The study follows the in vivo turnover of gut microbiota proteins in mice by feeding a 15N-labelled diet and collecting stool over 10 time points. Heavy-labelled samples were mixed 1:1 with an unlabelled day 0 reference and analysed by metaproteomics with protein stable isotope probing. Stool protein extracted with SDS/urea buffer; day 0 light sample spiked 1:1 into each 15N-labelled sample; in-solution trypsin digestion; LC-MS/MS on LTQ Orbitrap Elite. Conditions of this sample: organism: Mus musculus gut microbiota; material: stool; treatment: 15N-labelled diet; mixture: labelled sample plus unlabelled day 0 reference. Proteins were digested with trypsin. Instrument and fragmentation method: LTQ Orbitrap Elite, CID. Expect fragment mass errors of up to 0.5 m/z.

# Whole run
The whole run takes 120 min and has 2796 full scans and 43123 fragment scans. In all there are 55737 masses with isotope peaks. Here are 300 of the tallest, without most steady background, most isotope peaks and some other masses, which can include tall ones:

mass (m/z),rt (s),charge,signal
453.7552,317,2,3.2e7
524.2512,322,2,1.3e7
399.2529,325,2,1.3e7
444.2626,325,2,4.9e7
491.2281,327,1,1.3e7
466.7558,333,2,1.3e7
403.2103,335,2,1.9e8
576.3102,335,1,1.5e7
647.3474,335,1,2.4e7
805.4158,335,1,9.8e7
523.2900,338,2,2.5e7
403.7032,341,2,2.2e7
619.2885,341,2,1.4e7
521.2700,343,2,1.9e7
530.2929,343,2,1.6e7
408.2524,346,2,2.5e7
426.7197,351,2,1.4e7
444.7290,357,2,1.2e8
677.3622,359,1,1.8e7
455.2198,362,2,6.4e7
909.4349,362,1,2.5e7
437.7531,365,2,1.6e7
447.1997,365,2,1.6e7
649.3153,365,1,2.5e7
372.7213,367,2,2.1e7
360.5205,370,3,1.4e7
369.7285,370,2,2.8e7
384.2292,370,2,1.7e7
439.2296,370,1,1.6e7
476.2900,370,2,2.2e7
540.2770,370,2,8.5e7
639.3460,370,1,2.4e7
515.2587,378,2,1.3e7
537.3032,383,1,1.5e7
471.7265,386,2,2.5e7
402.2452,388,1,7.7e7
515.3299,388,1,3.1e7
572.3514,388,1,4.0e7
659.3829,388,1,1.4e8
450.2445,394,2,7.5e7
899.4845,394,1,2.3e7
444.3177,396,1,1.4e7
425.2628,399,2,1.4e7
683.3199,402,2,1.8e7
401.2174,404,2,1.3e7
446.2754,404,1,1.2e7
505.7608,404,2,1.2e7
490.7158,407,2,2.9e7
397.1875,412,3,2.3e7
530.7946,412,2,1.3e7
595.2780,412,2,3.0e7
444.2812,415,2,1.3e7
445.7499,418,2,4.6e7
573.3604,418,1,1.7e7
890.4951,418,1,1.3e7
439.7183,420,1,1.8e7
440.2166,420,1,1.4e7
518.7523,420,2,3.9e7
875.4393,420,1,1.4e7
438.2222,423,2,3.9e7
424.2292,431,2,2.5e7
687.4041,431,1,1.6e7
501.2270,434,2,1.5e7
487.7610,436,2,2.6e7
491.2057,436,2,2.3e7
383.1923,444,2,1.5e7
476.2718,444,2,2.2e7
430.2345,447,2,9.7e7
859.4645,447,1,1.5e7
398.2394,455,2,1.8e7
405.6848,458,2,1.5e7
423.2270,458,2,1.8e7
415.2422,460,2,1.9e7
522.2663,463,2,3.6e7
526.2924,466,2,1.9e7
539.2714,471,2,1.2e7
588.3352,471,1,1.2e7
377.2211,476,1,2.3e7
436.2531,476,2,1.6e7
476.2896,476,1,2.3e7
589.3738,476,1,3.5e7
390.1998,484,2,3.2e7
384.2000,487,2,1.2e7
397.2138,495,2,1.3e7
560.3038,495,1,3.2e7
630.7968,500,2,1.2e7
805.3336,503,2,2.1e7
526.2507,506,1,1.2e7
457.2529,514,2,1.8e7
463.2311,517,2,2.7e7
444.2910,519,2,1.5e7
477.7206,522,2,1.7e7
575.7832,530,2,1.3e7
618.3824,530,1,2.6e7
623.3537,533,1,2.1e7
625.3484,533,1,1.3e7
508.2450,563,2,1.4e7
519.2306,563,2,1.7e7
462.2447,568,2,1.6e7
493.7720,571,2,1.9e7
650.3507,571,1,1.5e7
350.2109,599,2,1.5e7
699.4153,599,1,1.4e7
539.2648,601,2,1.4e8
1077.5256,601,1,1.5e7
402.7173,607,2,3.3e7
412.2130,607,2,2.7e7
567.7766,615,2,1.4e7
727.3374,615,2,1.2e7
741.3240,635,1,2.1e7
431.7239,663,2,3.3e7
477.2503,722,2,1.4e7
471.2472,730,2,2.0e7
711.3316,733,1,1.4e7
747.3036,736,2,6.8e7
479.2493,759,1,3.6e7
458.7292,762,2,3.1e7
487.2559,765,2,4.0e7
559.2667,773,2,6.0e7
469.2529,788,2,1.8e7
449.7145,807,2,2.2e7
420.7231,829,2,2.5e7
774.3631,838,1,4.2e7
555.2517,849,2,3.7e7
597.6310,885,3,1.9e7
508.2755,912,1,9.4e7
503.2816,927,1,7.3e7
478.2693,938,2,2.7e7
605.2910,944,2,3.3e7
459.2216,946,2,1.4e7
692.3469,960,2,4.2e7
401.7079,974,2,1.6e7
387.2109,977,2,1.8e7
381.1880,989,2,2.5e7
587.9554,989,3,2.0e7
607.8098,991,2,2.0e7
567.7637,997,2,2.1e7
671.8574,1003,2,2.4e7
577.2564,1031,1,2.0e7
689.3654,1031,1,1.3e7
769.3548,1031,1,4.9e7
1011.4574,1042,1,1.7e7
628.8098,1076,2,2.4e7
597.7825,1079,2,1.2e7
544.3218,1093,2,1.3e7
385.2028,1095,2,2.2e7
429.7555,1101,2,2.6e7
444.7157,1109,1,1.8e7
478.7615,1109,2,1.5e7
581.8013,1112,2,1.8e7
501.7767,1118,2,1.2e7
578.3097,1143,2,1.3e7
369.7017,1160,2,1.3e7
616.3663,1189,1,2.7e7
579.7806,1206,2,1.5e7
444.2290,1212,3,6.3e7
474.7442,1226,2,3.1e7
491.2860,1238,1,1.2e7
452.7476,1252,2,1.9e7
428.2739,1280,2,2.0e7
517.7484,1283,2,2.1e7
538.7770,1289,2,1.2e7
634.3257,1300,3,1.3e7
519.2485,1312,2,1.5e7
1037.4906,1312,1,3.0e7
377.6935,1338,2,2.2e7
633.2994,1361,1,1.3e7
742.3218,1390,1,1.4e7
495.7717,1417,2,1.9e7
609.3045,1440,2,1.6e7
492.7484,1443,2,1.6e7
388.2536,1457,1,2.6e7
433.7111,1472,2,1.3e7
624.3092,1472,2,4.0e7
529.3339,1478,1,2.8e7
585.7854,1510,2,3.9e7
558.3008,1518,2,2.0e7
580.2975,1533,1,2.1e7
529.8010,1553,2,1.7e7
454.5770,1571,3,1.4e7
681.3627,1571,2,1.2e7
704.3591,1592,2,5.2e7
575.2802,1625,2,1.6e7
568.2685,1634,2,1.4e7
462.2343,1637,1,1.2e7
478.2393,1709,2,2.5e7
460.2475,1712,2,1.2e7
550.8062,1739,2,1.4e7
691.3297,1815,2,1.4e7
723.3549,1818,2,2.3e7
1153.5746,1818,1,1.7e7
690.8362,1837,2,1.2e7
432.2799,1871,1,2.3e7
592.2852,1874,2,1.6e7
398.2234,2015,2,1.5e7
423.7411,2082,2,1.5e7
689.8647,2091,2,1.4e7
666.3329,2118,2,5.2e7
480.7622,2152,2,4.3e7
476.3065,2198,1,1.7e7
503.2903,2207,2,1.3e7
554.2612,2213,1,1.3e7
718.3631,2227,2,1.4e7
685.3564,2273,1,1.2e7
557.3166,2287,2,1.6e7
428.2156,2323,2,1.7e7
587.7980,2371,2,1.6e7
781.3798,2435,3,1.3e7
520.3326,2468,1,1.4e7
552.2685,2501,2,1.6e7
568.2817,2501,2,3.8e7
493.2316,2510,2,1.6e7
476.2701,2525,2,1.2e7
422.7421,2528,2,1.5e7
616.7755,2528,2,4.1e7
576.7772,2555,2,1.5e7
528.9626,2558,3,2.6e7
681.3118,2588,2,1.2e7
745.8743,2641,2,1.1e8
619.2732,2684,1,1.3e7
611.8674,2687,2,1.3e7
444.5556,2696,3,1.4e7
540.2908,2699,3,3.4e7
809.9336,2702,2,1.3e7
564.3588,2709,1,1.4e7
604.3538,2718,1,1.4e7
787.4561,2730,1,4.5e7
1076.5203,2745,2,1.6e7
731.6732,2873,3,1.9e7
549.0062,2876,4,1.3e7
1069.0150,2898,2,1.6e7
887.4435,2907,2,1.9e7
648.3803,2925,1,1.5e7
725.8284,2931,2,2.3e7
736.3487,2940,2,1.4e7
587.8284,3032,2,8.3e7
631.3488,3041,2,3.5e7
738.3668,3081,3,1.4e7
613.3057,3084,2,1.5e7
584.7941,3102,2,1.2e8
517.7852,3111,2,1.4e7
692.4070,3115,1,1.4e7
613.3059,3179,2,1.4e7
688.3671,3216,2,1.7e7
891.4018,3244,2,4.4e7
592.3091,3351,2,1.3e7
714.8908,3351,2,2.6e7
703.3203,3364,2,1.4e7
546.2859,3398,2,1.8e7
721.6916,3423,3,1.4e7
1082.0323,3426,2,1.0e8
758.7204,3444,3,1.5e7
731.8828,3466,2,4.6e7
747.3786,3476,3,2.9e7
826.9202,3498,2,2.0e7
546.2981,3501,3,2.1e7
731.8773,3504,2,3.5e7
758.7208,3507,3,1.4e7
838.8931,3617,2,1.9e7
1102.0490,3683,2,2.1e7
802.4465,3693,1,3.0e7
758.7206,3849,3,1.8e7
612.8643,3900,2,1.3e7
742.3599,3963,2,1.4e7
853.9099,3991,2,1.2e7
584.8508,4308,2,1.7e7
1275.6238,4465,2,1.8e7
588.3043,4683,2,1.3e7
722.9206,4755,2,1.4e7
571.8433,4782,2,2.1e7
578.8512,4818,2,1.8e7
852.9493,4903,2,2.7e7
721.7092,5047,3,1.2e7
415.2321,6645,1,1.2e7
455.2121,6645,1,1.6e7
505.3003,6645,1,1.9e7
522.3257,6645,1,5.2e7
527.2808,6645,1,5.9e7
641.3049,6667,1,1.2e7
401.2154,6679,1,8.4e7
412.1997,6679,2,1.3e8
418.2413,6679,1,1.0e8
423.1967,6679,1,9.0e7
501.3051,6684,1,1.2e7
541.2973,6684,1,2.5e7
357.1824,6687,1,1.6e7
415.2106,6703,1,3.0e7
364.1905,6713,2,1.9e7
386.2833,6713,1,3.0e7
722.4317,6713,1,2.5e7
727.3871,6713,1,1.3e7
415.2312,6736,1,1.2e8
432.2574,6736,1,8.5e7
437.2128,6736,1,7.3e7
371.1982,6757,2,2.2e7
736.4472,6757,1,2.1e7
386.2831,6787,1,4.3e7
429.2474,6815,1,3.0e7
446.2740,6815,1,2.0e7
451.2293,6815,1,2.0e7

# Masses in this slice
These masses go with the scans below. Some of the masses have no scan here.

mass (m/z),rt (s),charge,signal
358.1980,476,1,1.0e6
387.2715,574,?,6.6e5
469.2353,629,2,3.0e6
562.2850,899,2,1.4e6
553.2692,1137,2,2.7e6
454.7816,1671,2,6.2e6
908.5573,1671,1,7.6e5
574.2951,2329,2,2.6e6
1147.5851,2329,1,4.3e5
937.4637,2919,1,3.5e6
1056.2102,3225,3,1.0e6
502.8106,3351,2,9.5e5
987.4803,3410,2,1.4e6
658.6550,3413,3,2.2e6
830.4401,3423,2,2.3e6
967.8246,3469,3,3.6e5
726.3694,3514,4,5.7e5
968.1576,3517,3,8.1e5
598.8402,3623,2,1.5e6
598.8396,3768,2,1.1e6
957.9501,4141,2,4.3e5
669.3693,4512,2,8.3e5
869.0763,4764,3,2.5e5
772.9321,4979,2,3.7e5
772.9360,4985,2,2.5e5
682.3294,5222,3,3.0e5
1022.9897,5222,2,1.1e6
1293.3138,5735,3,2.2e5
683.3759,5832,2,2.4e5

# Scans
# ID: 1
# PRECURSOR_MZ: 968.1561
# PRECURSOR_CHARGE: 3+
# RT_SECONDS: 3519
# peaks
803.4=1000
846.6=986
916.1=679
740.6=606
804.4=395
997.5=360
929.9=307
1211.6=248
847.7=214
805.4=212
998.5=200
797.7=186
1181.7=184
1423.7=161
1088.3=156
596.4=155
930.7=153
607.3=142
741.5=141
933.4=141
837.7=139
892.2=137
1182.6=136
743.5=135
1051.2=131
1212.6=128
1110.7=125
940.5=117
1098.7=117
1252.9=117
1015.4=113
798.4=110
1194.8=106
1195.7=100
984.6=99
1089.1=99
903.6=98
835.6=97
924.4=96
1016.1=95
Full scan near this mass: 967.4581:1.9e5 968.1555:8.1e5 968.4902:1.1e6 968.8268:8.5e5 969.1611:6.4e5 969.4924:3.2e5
Interpreted peaks:
607.3	y6+
803.4	y8+ +PV
940.5	y9+ +H
997.5	y10+ +G
1181.7	y12+ +AL
740.6	y16++
798.4	y17++ +N(deam)
846.6	y18++ +P
903.6	y19++ +N
1088.3	y22++ +KQL
1252.9	y25++ +DVD
835.6	y25+++
892.2	y27+++ +GI
929.9	y28+++ +L
984.6	b9+
1211.6	b11+ +LN
1423.7	b13+ +PN(deam)
804.4	y8+ iso1
998.5	y10+ iso1
1182.6	y12+ iso1
Match: DLGIDVDKQLNPN(deam)GGAIALGHPVGASGC(cam)R, 0.95

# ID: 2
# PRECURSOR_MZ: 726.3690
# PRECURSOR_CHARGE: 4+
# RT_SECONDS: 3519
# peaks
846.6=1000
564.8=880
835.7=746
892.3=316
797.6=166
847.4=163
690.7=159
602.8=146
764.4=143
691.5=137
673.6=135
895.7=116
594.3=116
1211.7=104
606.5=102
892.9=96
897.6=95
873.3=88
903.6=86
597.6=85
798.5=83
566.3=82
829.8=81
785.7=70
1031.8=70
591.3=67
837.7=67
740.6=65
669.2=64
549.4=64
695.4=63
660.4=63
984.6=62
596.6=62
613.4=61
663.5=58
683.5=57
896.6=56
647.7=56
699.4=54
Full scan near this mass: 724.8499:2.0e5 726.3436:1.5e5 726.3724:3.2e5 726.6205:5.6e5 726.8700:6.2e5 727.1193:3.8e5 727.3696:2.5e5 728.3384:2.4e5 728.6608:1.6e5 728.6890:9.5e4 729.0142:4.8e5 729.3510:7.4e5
Same neutral mass as scan 1, at another charge and at about the same time. Shared peaks include that scan's b9+, b11+, y18++, y19++, y25+++ and y27+++.
Interpreted peaks:
591.3	y12++
683.5	y14++ +AI
846.6	y18++
564.8	y18+++
903.6	y19++ +N
602.8	y19+++
764.4	y23+++
835.7	y25+++ +DV
873.3	y26+++ +I
892.3	y27+++ +G
613.4	b6+
984.6	b9+ +DKQ
549.4	b10++ +L
1211.7	b11+ +N
606.5	b11++
Match: DLGIDVDKQLNPN(deam)GGAIALGHPVGASGC(cam)R, 0.85

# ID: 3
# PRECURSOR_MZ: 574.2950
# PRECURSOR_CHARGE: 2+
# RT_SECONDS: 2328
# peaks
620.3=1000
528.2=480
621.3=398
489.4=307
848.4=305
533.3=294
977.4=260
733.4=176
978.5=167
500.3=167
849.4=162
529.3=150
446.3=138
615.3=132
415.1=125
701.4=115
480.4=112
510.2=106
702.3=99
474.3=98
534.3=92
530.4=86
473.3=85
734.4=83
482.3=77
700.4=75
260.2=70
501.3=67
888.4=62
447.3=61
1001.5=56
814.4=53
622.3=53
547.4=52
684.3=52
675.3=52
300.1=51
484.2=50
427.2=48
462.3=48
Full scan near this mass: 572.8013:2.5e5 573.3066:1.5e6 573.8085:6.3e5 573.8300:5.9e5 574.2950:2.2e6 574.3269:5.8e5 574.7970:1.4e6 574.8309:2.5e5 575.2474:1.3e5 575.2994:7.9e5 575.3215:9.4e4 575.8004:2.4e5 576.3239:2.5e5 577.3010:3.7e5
Interpreted peaks:
260.2	y2+ +LK
446.3	y4+ +GE
533.3	y5+ +S
620.3	y6+ +S
733.4	y7+ +I
848.4	y8+ +D
977.4	y9+ +E
489.4	y9++
300.1	b3+ +GLE
415.1	b4+ +D
528.2	b5+ +I
615.3	b6+ +S
702.3	b7+ +S
888.4	b9+ +GE
1001.5	b10+ +L
480.4	y9-H2O++
510.2	b5-H2O+
684.3	b7-H2O+
500.3	a5+
529.3	b5+ iso1
534.3	y5+ iso1
621.3	y6+ iso1
734.4	y7+ iso1
849.4	y8+ iso1
978.5	y9+ iso1
Match: GLEDISSGELK, 0.99

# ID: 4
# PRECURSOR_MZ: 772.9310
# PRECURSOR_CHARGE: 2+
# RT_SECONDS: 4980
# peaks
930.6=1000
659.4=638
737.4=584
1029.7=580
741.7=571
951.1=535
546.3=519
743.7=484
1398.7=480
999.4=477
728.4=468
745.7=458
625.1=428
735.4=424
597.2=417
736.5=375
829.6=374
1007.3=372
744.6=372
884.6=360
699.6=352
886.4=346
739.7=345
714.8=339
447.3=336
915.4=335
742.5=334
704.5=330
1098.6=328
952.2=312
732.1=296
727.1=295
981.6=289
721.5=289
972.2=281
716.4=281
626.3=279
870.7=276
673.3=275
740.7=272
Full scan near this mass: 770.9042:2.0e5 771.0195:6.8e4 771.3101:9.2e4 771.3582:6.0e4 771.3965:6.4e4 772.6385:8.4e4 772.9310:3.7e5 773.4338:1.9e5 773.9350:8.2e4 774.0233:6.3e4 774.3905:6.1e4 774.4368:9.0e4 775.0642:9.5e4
Interpreted peaks:
447.3	y5+
546.3	y6+ +V
659.4	y7+ +L
829.6	y9+ +AV
930.6	y10+ +T
1029.7	y11+ +V
716.4	b7+
886.4	b9+ +AV
999.4	b10+ +L
1098.6	b11+ +V
1398.7	b15+
597.2	b6-H2O+
981.6	b10-H2O+
Match: DLGTEVTAVLVGSGVK, 0.90

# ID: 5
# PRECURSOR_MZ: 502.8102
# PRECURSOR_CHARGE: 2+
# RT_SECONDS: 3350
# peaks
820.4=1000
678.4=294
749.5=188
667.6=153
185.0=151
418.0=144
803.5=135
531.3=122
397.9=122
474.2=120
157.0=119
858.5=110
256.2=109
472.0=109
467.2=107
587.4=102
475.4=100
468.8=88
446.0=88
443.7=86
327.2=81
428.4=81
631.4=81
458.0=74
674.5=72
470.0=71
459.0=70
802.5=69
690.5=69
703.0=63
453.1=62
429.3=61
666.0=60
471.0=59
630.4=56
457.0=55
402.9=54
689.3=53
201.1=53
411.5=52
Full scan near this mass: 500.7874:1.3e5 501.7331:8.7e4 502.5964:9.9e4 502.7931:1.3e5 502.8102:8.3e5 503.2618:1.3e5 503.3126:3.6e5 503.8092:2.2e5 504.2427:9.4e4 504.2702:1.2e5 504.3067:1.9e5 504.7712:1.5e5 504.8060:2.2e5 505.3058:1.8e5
Interpreted peaks: none made
Match: unknown

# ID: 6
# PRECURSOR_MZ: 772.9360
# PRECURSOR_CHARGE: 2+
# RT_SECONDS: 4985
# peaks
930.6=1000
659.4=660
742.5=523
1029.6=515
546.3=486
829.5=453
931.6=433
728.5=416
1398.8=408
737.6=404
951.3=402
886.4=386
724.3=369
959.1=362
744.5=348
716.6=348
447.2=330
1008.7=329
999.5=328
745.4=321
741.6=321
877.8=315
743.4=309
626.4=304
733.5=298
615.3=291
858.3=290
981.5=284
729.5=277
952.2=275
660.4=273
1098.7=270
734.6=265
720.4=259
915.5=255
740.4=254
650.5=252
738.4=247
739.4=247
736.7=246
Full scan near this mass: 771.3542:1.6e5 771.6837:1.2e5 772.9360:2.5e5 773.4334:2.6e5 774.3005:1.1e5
The same precursor as scan 4 and at about the same time. Shared peaks include that scan's b11+, b15+, y5+, y6+, y7+, y9+, y10+ and y11+.
Interpreted peaks:
447.2	y5+
546.3	y6+ +V
659.4	y7+ +L
829.5	y9+ +AV
930.6	y10+ +T
1029.6	y11+ +V
615.3	b6+
886.4	b9+ +TAV
999.5	b10+ +L
1098.7	b11+ +V
1398.8	b15+
740.4	y8-H2O+
981.5	b10-H2O+
660.4	y7+ iso1
931.6	y10+ iso1
Match: DLGTEVTAVLVGSGVK, 0.90

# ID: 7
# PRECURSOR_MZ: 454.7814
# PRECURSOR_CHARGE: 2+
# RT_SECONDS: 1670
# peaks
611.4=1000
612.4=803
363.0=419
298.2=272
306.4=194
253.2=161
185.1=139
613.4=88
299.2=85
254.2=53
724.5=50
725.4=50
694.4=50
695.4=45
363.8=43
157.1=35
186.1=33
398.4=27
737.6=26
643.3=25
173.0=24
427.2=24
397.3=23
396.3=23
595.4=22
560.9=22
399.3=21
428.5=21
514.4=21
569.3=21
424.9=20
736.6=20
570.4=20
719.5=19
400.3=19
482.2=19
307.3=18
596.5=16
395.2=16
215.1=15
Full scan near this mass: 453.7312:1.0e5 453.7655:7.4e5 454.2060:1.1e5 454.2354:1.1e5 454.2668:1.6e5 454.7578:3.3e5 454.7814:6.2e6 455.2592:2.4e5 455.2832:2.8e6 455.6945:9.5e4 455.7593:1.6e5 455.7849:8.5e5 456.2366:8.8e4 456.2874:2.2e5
Interpreted peaks:
173.0	y2+ +PG
514.4	y5+ +VNK
611.4	y6+ +P
306.4	y6++
724.5	y7+ +I
363.0	y7++
185.1	b2+ +LA
298.2	b3+ +I
719.5	b7-NH3+
157.1	a2+
Match: LAIPVNKPG, 0.99

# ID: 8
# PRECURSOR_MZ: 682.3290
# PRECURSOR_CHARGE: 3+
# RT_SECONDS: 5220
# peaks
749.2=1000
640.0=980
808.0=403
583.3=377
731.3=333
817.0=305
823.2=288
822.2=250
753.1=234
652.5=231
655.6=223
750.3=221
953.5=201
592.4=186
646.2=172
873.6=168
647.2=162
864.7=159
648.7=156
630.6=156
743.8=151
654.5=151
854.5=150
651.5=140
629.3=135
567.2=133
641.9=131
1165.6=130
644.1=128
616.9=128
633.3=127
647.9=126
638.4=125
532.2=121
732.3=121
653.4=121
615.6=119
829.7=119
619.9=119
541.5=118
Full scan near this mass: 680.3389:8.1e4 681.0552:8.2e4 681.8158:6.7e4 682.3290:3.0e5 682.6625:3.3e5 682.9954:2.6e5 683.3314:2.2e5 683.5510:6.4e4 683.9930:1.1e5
Interpreted peaks:
532.2	y5+
749.2	y7+ +GC(cam)
753.1	y14++
817.0	y15++ +Q
873.6	y16++ +I
854.5	b8+
953.5	b9+ +V
592.4	b11++ +ET
648.7	b12++ +I
829.7	b16++
731.3	y7-H2O+
808.0	y15-H2O++
583.3	b11-H2O++
640.0	b12-H2O++
732.3	y7-H2O+ iso1
750.3	y7+ iso1
Match: EGIIQEALVETIGC(cam)SGMTH, 0.90

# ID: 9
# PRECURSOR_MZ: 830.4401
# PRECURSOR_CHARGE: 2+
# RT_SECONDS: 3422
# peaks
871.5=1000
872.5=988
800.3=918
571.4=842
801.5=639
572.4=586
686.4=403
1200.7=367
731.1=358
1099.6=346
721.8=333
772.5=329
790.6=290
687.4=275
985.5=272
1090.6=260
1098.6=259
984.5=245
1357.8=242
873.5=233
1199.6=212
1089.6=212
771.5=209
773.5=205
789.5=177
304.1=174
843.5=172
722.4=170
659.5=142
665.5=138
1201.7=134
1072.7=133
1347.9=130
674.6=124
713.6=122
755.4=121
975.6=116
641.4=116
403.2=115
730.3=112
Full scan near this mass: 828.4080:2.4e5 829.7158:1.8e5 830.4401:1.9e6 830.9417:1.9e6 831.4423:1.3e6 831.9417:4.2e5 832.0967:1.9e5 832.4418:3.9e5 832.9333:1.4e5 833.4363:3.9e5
Interpreted peaks:
304.1	y2+ +ER
403.2	y3+ +V
571.4	y5+ +PA
686.4	y6+ +D
800.3	y7+ +N
871.5	y8+ +A
984.5	y9+ +L
1098.6	y10+ +N
1199.6	y11+ +T
789.5	b7+
1089.6	b10+ +AND
659.5	b6-NH3+
771.5	b7-H2O+
772.5	b7-NH3+
843.5	b8-NH3+
1072.7	b10-NH3+
773.5	b7-NH3+ iso1
Match: TVLFTNLANDPAVER, 0.99

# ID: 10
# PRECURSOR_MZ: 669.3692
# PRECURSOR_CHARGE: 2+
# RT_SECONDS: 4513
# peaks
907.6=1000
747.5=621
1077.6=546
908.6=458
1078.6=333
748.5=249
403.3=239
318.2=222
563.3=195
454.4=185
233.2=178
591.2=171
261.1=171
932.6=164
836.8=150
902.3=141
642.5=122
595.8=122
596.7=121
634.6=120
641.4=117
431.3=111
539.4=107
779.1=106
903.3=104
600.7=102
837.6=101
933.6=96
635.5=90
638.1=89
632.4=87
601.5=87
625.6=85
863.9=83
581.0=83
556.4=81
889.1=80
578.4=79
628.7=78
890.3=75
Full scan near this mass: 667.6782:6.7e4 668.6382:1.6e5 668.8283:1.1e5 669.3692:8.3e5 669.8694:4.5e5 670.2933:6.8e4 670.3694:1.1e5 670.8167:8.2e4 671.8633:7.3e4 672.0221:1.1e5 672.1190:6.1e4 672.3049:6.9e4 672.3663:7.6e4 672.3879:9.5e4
Interpreted peaks:
747.5	y7+
907.6	y8+ +C(cam)
454.4	y8++
1077.6	y10+ +GL
539.4	y10++
595.8	y11++ +L
261.1	b2+ +FL
318.2	b3+ +G
431.3	b4+ +L
591.2	b5+ +C(cam)
632.4	y6-H2O+
233.2	a2+
403.3	a4+
563.3	a5+
748.5	y7+ iso1
908.6	y8+ iso1
1078.6	y10+ iso1
Match: FLGLC(cam)PFLGVSK, 0.45; or FLGIC(cam)PFLGVSK, 0.45
Leucine and isoleucine cannot be told apart here.

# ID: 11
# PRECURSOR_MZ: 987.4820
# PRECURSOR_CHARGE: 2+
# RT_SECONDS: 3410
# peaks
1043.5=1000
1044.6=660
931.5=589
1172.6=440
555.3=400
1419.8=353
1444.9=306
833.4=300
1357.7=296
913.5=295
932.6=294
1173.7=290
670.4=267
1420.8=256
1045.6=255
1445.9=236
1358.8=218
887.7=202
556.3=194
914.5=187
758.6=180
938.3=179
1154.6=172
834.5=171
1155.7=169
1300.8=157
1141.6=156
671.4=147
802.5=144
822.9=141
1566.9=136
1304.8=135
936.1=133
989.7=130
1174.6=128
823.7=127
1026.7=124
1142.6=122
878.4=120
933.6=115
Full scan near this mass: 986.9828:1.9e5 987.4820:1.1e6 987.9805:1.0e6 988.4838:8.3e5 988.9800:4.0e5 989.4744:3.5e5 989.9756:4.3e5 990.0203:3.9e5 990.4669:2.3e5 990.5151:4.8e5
Interpreted peaks:
555.3	y4+
670.4	y5+ +D
833.4	y6+ +Y
1043.5	y8+ +PI
1172.6	y9+ +E
1300.8	y10+ +K
1357.7	y11+ +G
1444.9	y12+ +S
758.6	y13++ +A
822.9	y14++ +E
887.7	y15++ +E
938.3	y16++ +T
802.5	b8+
931.5	b9+ +E
1141.6	b11+ +PI
1304.8	b12+ +Y
1419.8	b13+ +D
1566.9	b14+ +F
1154.6	y9-H2O+
913.5	b9-H2O+
556.3	y4+ iso1
671.4	y5+ iso1
834.5	y6+ iso1
914.5	b9-H2O+ iso1
932.6	b9+ iso1
1044.6	y8+ iso1
1142.6	b11+ iso1
1173.7	y9+ iso1
1358.8	y11+ iso1
1420.8	b13+ iso1
1445.9	y12+ iso1
Match: VTEEASGKEPIYDFFNK, 0.99

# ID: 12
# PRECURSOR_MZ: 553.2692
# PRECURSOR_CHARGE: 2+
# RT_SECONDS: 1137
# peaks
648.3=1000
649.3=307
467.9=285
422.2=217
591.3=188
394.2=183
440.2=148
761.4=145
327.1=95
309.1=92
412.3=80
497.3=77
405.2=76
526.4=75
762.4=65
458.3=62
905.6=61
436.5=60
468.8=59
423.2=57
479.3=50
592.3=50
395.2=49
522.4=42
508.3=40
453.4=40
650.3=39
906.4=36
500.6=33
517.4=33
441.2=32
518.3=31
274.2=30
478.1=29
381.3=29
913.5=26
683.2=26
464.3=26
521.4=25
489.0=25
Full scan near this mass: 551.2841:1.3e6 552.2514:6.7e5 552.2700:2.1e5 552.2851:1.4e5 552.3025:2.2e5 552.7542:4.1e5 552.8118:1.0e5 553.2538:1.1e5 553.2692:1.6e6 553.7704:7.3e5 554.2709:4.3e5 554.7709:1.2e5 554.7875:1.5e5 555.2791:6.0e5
Interpreted peaks:
274.2	y2+ +VR
405.2	y3+ +M
591.3	y5+ +GE
648.3	y6+ +G
761.4	y7+ +I
381.3	y7++
905.6	y9+ +GS
453.4	y9++
458.3	b5+
327.1	b4-H2O+
440.2	b5-H2O+
497.3	b6-H2O+
683.2	b8-H2O+
913.5	b10-H2O+
441.2	b5-H2O+ iso1
592.3	y5+ iso1
649.3	y6+ iso1
762.4	y7+ iso1
906.4	y9+ iso1
Match: EAGSIGGEMVR, 0.99

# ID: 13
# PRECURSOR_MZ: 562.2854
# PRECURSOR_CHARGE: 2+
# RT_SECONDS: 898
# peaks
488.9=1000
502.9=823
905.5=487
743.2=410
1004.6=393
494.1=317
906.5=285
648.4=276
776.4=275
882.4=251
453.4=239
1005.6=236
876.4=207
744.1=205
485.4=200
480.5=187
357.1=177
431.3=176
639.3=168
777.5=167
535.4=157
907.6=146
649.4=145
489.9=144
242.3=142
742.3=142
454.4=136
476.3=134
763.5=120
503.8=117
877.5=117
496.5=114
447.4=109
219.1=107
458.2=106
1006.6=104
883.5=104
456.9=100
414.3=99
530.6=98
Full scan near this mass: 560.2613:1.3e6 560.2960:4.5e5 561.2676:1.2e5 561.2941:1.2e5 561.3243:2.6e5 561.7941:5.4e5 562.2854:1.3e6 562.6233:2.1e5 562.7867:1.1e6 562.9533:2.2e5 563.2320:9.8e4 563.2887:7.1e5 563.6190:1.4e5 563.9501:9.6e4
Interpreted peaks:
219.1	y2+ +VT
476.3	y5+ +GAE
639.3	y6+ +Y
882.4	y8+ +DQ
242.3	b2+ +LK
357.1	b3+ +D
485.4	b4+ +Q
648.4	b5+ +Y
776.4	b7+ +GA
905.5	b8+ +E
453.4	b8++
1004.6	b9+ +V
502.9	b9++
458.2	y5-H2O+
649.4	b5+ iso1
777.5	b7+ iso1
883.5	y8+ iso1
906.5	b8+ iso1
1005.6	b9+ iso1
Match: LKDQYGAEVT, 0.99

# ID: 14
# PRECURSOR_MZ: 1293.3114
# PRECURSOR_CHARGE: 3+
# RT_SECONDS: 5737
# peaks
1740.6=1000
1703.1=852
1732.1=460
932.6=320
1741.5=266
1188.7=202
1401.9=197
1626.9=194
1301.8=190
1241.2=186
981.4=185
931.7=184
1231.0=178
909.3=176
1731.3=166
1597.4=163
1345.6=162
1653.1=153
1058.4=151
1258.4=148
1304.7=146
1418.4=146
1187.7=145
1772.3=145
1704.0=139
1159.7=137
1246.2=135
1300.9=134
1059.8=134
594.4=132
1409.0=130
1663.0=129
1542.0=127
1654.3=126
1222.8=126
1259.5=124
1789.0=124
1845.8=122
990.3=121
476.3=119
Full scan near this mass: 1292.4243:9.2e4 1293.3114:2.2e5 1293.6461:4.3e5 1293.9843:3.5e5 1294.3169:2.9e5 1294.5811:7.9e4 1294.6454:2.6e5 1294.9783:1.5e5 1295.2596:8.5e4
Interpreted peaks: none made
Match: no reliable match

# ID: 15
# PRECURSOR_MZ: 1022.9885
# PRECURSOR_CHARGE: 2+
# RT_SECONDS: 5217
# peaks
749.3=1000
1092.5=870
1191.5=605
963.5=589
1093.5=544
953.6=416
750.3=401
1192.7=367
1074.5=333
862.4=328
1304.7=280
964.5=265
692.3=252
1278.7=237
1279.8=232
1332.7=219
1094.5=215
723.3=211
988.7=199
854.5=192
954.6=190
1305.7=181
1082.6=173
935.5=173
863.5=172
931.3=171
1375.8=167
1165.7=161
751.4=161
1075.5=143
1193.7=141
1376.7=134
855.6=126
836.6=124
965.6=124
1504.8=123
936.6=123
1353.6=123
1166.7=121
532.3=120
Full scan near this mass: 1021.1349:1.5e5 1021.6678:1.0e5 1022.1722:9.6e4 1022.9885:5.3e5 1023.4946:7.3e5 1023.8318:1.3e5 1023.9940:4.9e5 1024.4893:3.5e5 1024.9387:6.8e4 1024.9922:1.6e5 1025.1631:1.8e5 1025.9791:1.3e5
Same neutral mass as scan 8, at another charge and at about the same time. The peaks in common include scan 8's b8+, b9+, y5+ and y7+.
Interpreted peaks:
532.3	y5+
692.3	y6+ +C(cam)
749.3	y7+ +G
862.4	y8+ +I
963.5	y9+ +T
1092.5	y10+ +E
1191.5	y11+ +V
1304.7	y12+ +L
1375.8	y13+ +A
1504.8	y14+ +E
854.5	b8+
953.6	b9+ +V
1082.6	b10+ +E
723.3	b7-H2O+
836.6	b8-H2O+
1165.7	b11-H2O+
1278.7	b12-H2O+
750.3	y7+ iso1
855.6	b8+ iso1
863.5	y8+ iso1
954.6	b9+ iso1
964.5	y9+ iso1
1093.5	y10+ iso1
1166.7	b11-H2O+ iso1
1192.7	y11+ iso1
1279.8	b12-H2O+ iso1
1305.7	y12+ iso1
1376.7	y13+ iso1
Match: EGIIQEALVETIGC(cam)SGMTH, 0.99

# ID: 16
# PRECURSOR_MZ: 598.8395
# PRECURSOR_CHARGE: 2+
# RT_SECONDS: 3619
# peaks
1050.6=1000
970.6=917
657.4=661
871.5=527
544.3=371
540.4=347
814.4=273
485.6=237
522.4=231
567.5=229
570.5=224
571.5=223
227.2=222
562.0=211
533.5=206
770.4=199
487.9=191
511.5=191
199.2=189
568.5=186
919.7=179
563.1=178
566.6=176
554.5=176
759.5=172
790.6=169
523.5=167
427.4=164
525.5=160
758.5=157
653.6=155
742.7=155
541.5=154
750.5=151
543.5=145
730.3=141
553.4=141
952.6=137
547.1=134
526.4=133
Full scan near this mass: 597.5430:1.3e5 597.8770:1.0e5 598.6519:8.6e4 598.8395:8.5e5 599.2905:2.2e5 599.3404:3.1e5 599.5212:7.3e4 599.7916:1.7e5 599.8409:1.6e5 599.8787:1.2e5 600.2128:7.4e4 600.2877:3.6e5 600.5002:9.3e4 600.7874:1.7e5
Interpreted peaks:
544.3	y4+
657.4	y5+ +L
770.4	y6+ +L
871.5	y7+ +T
970.6	y8+ +V
227.2	b2+ +IL
427.4	b4+ +VT
540.4	b5+ +L
653.6	b6+ +L
790.6	b7+ +H
919.7	b8+ +E
1050.6	b9+ +M
522.4	b5-H2O+
199.2	a2+
541.5	b5+ iso1
Match: ILVTLLHEMQ, 0.50; or IIVTLLHEMQ, 0.50
Leucine and isoleucine cannot be told apart here.

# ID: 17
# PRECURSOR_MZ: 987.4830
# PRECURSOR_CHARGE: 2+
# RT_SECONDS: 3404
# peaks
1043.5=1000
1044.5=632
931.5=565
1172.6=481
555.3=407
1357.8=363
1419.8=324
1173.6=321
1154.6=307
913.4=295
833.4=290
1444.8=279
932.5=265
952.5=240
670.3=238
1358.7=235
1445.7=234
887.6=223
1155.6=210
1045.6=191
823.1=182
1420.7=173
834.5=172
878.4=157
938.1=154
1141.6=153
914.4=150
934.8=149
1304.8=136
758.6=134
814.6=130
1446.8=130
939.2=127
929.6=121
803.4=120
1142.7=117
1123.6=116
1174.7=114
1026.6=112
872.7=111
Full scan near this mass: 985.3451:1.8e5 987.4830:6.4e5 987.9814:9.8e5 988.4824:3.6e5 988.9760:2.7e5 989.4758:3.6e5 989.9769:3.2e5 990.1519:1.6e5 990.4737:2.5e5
Same precursor as scan 11 and at about the same time. Shared peaks include scan 11's y8+, y9+, y11+, y12+, y13++, y14++, y15++ and y16++.
Interpreted peaks:
555.3	y4+
670.3	y5+ +D
833.4	y6+ +Y
1043.5	y8+ +PI
1172.6	y9+ +E
1357.8	y11+ +GK
1444.8	y12+ +S
758.6	y13++ +A
823.1	y14++ +E
887.6	y15++ +E
938.1	y16++ +T
931.5	b9+
1141.6	b11+ +PI
1304.8	b12+ +Y
1419.8	b13+ +D
1026.6	y8-NH3+
913.4	b9-H2O+
1123.6	b11-H2O+
834.5	y6+ iso1
932.5	b9+ iso1
1044.5	y8+ iso1
1142.7	b11+ iso1
1173.6	y9+ iso1
1358.7	y11+ iso1
1420.7	b13+ iso1
1445.7	y12+ iso1
Match: VTEEASGKEPIYDFFNK, 0.99

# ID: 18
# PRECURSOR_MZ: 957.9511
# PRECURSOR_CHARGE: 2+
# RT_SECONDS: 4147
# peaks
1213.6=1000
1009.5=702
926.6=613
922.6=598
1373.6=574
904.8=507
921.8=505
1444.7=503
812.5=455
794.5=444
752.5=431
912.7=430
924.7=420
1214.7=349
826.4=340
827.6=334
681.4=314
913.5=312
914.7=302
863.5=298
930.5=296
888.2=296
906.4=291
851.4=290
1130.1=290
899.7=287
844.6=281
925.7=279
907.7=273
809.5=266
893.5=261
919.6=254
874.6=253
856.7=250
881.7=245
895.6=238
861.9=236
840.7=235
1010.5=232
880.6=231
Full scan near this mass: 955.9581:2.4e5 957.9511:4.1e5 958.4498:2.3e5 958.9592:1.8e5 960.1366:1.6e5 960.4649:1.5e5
Interpreted peaks:
752.5	y6+
851.4	y7+ +V
1009.5	y9+ +GT
1213.6	y11+ +GF
1373.6	y12+ +C(cam)
1444.7	y13+ +A
906.4	b9+
1010.5	y9+ iso1
1214.7	y11+ iso1
Match: DGAQVAC(cam)GFGTVYEAIEK, 0.90

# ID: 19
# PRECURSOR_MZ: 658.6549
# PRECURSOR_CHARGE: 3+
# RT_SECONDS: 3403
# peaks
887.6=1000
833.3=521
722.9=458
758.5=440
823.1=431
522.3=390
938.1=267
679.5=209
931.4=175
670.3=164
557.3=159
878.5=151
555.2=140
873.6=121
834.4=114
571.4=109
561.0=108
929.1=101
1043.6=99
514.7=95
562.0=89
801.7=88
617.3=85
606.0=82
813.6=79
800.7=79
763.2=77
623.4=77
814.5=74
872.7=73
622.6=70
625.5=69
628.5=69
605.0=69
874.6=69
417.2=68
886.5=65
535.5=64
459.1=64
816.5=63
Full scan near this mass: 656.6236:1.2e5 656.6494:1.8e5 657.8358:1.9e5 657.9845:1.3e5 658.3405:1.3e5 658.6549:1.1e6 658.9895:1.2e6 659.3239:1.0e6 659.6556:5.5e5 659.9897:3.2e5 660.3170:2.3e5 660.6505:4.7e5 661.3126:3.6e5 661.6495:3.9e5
The same neutral mass as scan 11, at another charge and at about the same time. The peaks in common include that scan's y4+, y5+, y6+, y8+, y13++, y14++, y15++ and y16++.
Interpreted peaks:
555.2	y4+
670.3	y5+ +D
833.3	y6+ +Y
417.2	y6++
1043.6	y8+ +PI
522.3	y8++
679.5	y11++ +GKE
722.9	y12++ +S
758.5	y13++ +A
823.1	y14++ +E
887.6	y15++ +E
938.1	y16++ +T
459.1	b4+
617.3	b6+ +AS
931.4	b9+ +GKE
514.7	b10++ +P
571.4	b11++ +I
878.5	y15-H2O++
929.1	y16-H2O++
834.4	y6+ iso1
Match: VTEEASGKEPIYDFFNK, 0.99

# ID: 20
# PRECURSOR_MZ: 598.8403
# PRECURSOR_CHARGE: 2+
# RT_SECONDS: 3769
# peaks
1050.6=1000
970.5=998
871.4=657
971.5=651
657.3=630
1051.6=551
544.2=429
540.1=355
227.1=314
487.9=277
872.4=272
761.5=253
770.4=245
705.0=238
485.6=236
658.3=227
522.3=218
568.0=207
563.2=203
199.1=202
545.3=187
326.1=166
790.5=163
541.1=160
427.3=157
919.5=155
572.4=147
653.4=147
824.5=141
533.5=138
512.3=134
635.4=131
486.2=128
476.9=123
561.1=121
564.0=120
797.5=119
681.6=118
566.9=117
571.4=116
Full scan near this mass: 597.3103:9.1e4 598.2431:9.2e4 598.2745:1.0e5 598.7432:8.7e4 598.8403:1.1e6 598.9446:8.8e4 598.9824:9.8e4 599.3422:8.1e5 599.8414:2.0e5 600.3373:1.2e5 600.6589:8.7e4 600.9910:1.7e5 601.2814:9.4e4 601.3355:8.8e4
Interpreted peaks:
544.2	y4+
657.3	y5+ +L
770.4	y6+ +L
871.4	y7+ +T
970.5	y8+ +V
486.2	y8++
227.1	b2+ +IL
326.1	b3+ +V
427.3	b4+ +T
653.4	b6+ +LL
790.5	b7+ +H
919.5	b8+ +E
1050.6	b9+ +M
476.9	y8-H2O++
522.3	b5-H2O+
635.4	b6-H2O+
199.1	a2+
512.3	a5+
545.3	y4+ iso1
658.3	y5+ iso1
872.4	y7+ iso1
971.5	y8+ iso1
1051.6	b9+ iso1
Match: ILVTLLHEMQ, 0.50; or IIVTLLHEMQ, 0.50
Leucine and isoleucine cannot be told apart here.

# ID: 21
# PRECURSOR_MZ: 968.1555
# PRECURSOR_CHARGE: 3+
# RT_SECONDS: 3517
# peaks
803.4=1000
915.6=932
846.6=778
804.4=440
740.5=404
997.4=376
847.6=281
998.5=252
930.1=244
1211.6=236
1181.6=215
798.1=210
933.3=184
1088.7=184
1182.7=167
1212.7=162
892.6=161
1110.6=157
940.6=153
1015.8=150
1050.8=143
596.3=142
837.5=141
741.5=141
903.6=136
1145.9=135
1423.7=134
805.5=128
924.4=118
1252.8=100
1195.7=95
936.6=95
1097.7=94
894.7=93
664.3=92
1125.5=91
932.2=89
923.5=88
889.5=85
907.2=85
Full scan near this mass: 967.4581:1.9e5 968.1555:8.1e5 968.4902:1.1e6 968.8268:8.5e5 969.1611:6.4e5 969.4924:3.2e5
Same precursor as scan 1 and at about the same time. Recurring here: scan 1's y10+, y12+, y16++, y17++, y18++, y19++, y25++ and y28+++.
Interpreted peaks:
803.4	y8+
940.6	y9+ +H
997.4	y10+ +G
1110.6	y11+ +L
1181.6	y12+ +A
740.5	y16++
798.1	y17++ +N(deam)
846.6	y18++ +P
903.6	y19++ +N
1145.9	y23++
1252.8	y25++ +DV
930.1	y28+++ +LGI
1097.7	b10+
1211.6	b11+ +N
1423.7	b13+ +PN(deam)
1050.8	b21++
923.5	y9-NH3+
804.4	y8+ iso1
998.5	y10+ iso1
1182.7	y12+ iso1
Match: DLGIDVDKQLNPN(deam)GGAIALGHPVGASGC(cam)R, 0.85

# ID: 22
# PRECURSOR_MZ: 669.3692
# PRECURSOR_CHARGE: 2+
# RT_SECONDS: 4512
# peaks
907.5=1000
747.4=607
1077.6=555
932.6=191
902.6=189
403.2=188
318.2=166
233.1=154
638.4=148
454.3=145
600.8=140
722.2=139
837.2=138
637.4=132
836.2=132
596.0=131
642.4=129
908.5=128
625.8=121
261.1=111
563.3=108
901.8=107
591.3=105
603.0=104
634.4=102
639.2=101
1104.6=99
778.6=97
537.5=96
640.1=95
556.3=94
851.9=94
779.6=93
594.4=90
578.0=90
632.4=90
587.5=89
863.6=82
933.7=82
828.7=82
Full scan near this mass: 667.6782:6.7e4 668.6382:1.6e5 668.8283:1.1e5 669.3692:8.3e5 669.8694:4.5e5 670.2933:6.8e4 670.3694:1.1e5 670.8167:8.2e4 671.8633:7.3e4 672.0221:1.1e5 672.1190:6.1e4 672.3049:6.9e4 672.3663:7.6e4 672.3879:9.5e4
Interpreted peaks:
747.4	y7+
907.5	y8+ +C(cam)
454.3	y8++
1077.6	y10+ +GL
596.0	y11++ +L
261.1	b2+ +FL
318.2	b3+ +G
591.3	b5+ +LC(cam)
1104.6	b10+
233.1	a2+
403.2	a4+
563.3	a5+
908.5	y8+ iso1
Match: FLGLC(cam)PFLGVSK, 0.50; or FLGIC(cam)PFLGVSK, 0.50
Leucine and isoleucine cannot be told apart here.

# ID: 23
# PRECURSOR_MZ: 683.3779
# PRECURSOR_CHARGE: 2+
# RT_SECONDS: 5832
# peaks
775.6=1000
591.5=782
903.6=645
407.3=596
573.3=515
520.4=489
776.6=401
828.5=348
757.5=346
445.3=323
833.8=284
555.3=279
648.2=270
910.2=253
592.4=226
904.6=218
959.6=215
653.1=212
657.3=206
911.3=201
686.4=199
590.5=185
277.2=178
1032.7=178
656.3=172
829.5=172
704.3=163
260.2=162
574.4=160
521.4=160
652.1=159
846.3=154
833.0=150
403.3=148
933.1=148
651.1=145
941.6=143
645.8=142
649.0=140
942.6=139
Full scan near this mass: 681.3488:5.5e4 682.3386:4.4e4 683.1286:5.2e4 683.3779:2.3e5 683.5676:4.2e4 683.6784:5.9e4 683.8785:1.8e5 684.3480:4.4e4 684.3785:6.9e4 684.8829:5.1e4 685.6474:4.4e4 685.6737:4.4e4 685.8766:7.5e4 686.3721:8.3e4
Interpreted peaks:
260.2	y2+ +LK
407.3	y3+ +F
520.4	y4+ +L
591.5	y5+ +A
775.6	y7+ +IA
903.6	y8+ +Q
1032.7	y9+ +E
590.5	y10++ +F
704.3	b6+
959.6	b9+ +AAL
445.3	b4-H2O+
573.3	b5-H2O+
686.4	b6-H2O+
757.5	b7-H2O+
828.5	b8-H2O+
941.6	b9-H2O+
521.4	y4+ iso1
592.4	y5+ iso1
776.6	y7+ iso1
829.5	b8-H2O+ iso1
904.6	y8+ iso1
Match: EGFEQIAALFLK, 0.99

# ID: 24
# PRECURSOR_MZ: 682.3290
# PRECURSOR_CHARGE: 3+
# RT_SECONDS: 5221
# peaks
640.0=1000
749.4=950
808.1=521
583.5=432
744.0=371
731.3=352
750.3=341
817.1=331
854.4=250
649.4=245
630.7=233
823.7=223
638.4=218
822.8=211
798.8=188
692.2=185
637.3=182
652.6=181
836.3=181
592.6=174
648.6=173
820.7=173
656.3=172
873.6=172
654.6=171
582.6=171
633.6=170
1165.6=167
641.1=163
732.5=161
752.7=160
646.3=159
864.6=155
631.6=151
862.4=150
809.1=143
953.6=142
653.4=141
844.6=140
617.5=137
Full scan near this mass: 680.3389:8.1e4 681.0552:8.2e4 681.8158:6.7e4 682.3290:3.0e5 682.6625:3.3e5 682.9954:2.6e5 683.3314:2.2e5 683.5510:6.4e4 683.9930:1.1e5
Same precursor as scan 8 and at about the same time. The peaks in common include that scan's b8+, b9+, b11++, y7+, y14++, y15++ and y16++.
Interpreted peaks:
692.2	y6+
749.4	y7+ +G
862.4	y8+ +I
752.7	y14++
817.1	y15++ +Q
873.6	y16++ +I
854.4	b8+
953.6	b9+ +V
592.6	b11++ +ET
744.0	y14-H2O++
836.3	b8-H2O+
1165.6	b11-H2O+
583.5	b11-H2O++
640.0	b12-H2O++
750.3	y7+ iso1
Match: EGIIQEALVETIGC(cam)SGMTH, 0.99

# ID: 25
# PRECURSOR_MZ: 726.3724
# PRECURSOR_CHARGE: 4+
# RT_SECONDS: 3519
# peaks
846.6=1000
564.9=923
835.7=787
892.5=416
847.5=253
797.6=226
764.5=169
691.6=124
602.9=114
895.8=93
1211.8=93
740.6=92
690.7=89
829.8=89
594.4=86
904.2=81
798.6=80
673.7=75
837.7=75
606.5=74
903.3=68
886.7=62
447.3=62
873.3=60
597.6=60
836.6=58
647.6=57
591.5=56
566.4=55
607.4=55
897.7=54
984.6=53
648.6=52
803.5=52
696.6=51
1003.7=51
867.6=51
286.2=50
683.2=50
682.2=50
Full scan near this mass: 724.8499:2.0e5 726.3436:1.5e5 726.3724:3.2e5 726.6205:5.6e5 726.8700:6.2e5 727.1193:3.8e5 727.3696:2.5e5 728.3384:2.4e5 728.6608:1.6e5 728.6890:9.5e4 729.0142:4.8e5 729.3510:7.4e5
Interpreted peaks:
803.5	y8+
591.5	y12++
740.6	y16++
846.6	y18++ +PN(deam)
564.9	y18+++
903.3	y19++ +N
602.9	y19+++
764.5	y23+++
835.7	y25+++ +DV
873.3	y26+++ +I
892.5	y27+++ +G
286.2	b3+ +DLG
984.6	b9+
1211.8	b11+ +LN
606.5	b11++
829.8	y25-H2O+++ or y25-NH3+++
Match: DLGIDVDKQLNPN(deam)GGAIALGHPVGASGC(cam)R, 0.45; or DLGIDVDKQLNPNGGAIALGHPVGASGC(cam)R as its M+1 isotope, 0.40
A deamidated peptide is hard to tell from a heavier isotope of the unmodified one.

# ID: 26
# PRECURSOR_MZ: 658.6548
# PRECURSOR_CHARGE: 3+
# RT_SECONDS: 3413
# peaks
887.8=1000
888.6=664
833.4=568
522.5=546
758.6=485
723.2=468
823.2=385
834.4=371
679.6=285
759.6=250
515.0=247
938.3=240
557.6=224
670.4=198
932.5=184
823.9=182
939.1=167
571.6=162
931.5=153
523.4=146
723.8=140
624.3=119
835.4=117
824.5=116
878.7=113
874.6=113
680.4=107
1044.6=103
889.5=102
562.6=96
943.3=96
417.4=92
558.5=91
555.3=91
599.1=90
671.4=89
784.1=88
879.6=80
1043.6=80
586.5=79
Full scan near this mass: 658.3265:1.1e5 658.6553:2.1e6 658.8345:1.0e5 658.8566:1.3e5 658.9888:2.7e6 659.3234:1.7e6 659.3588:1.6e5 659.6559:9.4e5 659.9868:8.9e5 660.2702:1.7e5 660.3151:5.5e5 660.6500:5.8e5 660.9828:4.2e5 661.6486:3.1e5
Same precursor as scan 19 and at about the same time. The peaks in common include that scan's y8+, y8++, y11++, y12++, y13++, y14++, y15++ and y16++.
Interpreted peaks:
555.3	y4+
670.4	y5+ +D
833.4	y6+ +Y
417.4	y6++
1043.6	y8+ +PI
522.5	y8++
679.6	y11++ +GKE
723.2	y12++ +S
758.6	y13++ +A
823.2	y14++ +E
887.8	y15++ +E
938.3	y16++ +T
931.5	b9+
515.0	b10++ +P
571.6	b11++ +I
784.1	b14++ +YDF
671.4	y5+ iso1
834.4	y6+ iso1
Match: VTEEASGKEPIYDFFNK, 0.99

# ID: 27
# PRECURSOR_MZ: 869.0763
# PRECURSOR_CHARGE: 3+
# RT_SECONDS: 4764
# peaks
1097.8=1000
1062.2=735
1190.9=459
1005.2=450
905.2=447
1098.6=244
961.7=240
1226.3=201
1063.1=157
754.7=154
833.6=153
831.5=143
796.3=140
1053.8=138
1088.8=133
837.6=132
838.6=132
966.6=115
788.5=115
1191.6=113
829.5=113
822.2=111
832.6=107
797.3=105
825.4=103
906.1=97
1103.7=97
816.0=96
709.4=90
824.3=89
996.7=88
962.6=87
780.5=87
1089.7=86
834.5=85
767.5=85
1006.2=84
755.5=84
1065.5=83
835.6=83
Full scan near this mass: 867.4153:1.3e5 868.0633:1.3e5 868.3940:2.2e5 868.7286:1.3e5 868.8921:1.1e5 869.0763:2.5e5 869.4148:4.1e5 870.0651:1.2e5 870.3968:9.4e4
Interpreted peaks:
796.3	y7+
966.6	y9+ +GL
1103.7	y10+ +H
709.4	y13++ +NAE
831.5	y15++ +ED
961.7	y17++ +LF
1005.2	y18++ +S
1062.2	y19++ +N
1097.8	y20++ +A
1190.9	y21++ +W
1226.3	y22++ +A
905.2	y16++ or b17++
Match: GPAWANSLFEDNAEHGLGMYLGQK, 0.99

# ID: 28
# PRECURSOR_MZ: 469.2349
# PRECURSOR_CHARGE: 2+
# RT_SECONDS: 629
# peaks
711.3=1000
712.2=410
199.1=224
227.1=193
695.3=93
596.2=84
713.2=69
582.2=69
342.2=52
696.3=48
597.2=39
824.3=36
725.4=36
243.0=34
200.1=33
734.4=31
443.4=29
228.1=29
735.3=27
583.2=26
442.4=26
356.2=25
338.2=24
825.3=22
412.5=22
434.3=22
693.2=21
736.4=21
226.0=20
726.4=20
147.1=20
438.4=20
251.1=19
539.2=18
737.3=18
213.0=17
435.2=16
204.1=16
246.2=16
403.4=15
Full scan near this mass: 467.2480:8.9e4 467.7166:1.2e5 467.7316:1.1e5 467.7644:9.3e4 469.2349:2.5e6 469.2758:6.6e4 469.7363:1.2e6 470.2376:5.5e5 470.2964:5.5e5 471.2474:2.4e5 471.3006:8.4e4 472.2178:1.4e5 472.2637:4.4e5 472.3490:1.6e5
Interpreted peaks:
147.1	y1+ +K
204.1	y2+ +G
596.2	y6+
711.3	y7+ +D
356.2	y7++
824.3	y8+ +I
227.1	b2+ +LI
342.2	b3+ +D
734.4	b7+
693.2	y7-H2O+
199.1	a2+
597.2	y6+ iso1
712.2	y7+ iso1
825.3	y8+ iso1
Match: LIDGGYDGK, 0.45; or IIDGGYDGK, 0.45
Leucine and isoleucine cannot be told apart here.

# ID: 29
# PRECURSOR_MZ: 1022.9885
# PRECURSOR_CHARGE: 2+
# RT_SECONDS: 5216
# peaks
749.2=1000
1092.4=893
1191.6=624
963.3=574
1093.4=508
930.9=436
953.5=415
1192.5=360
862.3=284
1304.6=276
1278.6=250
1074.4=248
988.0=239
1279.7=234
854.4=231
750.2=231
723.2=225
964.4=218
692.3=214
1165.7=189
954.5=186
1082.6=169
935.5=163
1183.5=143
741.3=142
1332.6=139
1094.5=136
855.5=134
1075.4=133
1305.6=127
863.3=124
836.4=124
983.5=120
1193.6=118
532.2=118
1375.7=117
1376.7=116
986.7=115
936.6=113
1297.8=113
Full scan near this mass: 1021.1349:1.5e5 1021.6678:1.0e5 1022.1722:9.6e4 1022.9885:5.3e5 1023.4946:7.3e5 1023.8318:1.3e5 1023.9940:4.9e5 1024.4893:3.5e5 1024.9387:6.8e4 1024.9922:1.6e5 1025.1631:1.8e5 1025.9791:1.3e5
The same precursor as scan 15 and at about the same time. The peaks in common include scan 15's y6+, y7+, y8+, y9+, y10+, y11+, y12+ and y13+.
Interpreted peaks:
532.2	y5+
692.3	y6+ +C(cam)
749.2	y7+ +G
862.3	y8+ +I
963.3	y9+ +T
1092.4	y10+ +E
1191.6	y11+ +V
1304.6	y12+ +L
1375.7	y13+ +A
741.3	b7+
854.4	b8+ +L
953.5	b9+ +V
1082.6	b10+ +E
1183.5	b11+ +T
1074.4	y10-H2O+
836.4	b8-H2O+
935.5	b9-H2O+
1278.6	b12-H2O+
750.2	y7+ iso1
855.5	b8+ iso1
863.3	y8+ iso1
936.6	b9-H2O+ iso1
954.5	b9+ iso1
964.4	y9+ iso1
1075.4	y10-H2O+ iso1
1093.4	y10+ iso1
1192.5	y11+ iso1
1305.6	y12+ iso1
1376.7	y13+ iso1
Match: EGIIQEALVETIGC(cam)SGMTH, 0.99

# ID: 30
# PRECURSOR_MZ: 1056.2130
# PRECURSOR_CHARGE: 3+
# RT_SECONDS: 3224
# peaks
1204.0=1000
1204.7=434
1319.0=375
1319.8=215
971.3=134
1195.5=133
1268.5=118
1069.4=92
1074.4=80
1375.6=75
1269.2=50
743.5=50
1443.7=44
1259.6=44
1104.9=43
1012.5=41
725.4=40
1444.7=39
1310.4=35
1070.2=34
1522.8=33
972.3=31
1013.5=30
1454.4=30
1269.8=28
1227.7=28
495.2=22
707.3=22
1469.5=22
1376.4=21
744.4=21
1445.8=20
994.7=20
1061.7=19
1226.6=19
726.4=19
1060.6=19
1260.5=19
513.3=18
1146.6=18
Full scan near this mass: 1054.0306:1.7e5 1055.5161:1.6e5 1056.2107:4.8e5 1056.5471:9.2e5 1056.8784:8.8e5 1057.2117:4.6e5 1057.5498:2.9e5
Interpreted peaks: none made
Match: none found

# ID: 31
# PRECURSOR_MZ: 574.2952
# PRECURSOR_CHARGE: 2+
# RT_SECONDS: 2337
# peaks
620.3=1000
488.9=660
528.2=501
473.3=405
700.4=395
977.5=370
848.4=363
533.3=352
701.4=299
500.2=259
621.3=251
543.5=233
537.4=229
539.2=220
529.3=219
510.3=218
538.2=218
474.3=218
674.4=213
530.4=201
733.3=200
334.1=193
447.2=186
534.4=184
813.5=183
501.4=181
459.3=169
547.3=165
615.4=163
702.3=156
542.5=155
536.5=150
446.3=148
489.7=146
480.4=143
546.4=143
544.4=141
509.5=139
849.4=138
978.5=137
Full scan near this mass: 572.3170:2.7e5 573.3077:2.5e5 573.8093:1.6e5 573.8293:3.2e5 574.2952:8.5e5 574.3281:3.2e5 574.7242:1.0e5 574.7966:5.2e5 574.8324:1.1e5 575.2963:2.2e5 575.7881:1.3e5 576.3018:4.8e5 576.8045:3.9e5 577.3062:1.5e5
Same precursor as scan 3 and at about the same time. Shared peaks include that scan's b5+, b6+, y4+, y5+, y6+, y7+, y8+ and y9+.
Interpreted peaks:
446.3	y4+
533.3	y5+ +S
620.3	y6+ +S
733.3	y7+ +I
848.4	y8+ +D
977.5	y9+ +E
528.2	b5+
615.4	b6+ +S
510.3	b5-H2O+
500.2	a5+
529.3	b5+ iso1
621.3	y6+ iso1
849.4	y8+ iso1
978.5	y9+ iso1
Match: GLEDISSGELK, 0.99

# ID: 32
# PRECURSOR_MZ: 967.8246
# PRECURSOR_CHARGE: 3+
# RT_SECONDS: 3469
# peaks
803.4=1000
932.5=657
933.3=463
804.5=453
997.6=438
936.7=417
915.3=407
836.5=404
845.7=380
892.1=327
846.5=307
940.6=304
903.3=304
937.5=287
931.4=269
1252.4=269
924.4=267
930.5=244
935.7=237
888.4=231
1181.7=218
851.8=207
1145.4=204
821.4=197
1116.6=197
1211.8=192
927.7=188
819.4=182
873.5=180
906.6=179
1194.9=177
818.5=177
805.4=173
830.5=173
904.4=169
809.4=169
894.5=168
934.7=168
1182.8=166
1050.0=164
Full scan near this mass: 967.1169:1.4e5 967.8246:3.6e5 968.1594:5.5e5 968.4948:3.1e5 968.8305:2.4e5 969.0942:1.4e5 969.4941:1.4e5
Compared with scan 21, the neutral mass is about 0.99 Da lighter. The peaks in common include that scan's b11+, y8+, y9+, y10+, y12+, y19++, y23++ and y25++.
Interpreted peaks:
803.4	y8+
940.6	y9+ +H
997.6	y10+ +G
1181.7	y12+ +AL
903.3	y19++
1145.4	y23++
1194.9	y24++ +V
1252.4	y25++ +D
892.1	y27+++ +GI
1211.8	b11+
1050.0	b21++
1182.8	y12+ iso1
Match: DLGIDVDKQLNPNGGAIALGHPVGASGC(cam)R, 0.90

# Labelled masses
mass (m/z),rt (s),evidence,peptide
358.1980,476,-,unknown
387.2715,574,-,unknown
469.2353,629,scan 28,LIDGGYDGK (I or L uncertain)
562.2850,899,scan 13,LKDQYGAEVT
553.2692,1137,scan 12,EAGSIGGEMVR
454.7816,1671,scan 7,LAIPVNKPG
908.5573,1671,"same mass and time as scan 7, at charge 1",LAIPVNKPG
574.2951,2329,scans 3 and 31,GLEDISSGELK
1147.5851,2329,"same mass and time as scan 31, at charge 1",GLEDISSGELK
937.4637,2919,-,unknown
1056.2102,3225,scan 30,unknown
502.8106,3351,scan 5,unknown
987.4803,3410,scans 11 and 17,VTEEASGKEPIYDFFNK
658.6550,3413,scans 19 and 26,VTEEASGKEPIYDFFNK
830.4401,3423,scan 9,TVLFTNLANDPAVER
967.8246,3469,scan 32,DLGIDVDKQLNPNGGAIALGHPVGASGC(cam)R
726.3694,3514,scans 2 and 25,DLGIDVDKQLNPN(deam)GGAIALGHPVGASGC(cam)R
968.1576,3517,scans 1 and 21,DLGIDVDKQLNPN(deam)GGAIALGHPVGASGC(cam)R
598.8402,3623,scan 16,ILVTLLHEMQ (I or L uncertain)
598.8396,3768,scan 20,ILVTLLHEMQ (I or L uncertain)
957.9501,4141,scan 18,DGAQVAC(cam)GFGTVYEAIEK
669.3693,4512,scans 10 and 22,FLGLC(cam)PFLGVSK (I or L uncertain)
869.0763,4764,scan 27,GPAWANSLFEDNAEHGLGMYLGQK
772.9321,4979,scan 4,DLGTEVTAVLVGSGVK
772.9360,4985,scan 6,DLGTEVTAVLVGSGVK
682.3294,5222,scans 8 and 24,EGIIQEALVETIGC(cam)SGMTH
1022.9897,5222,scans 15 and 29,EGIIQEALVETIGC(cam)SGMTH
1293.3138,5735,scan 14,unknown
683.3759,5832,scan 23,EGFEQIAALFLK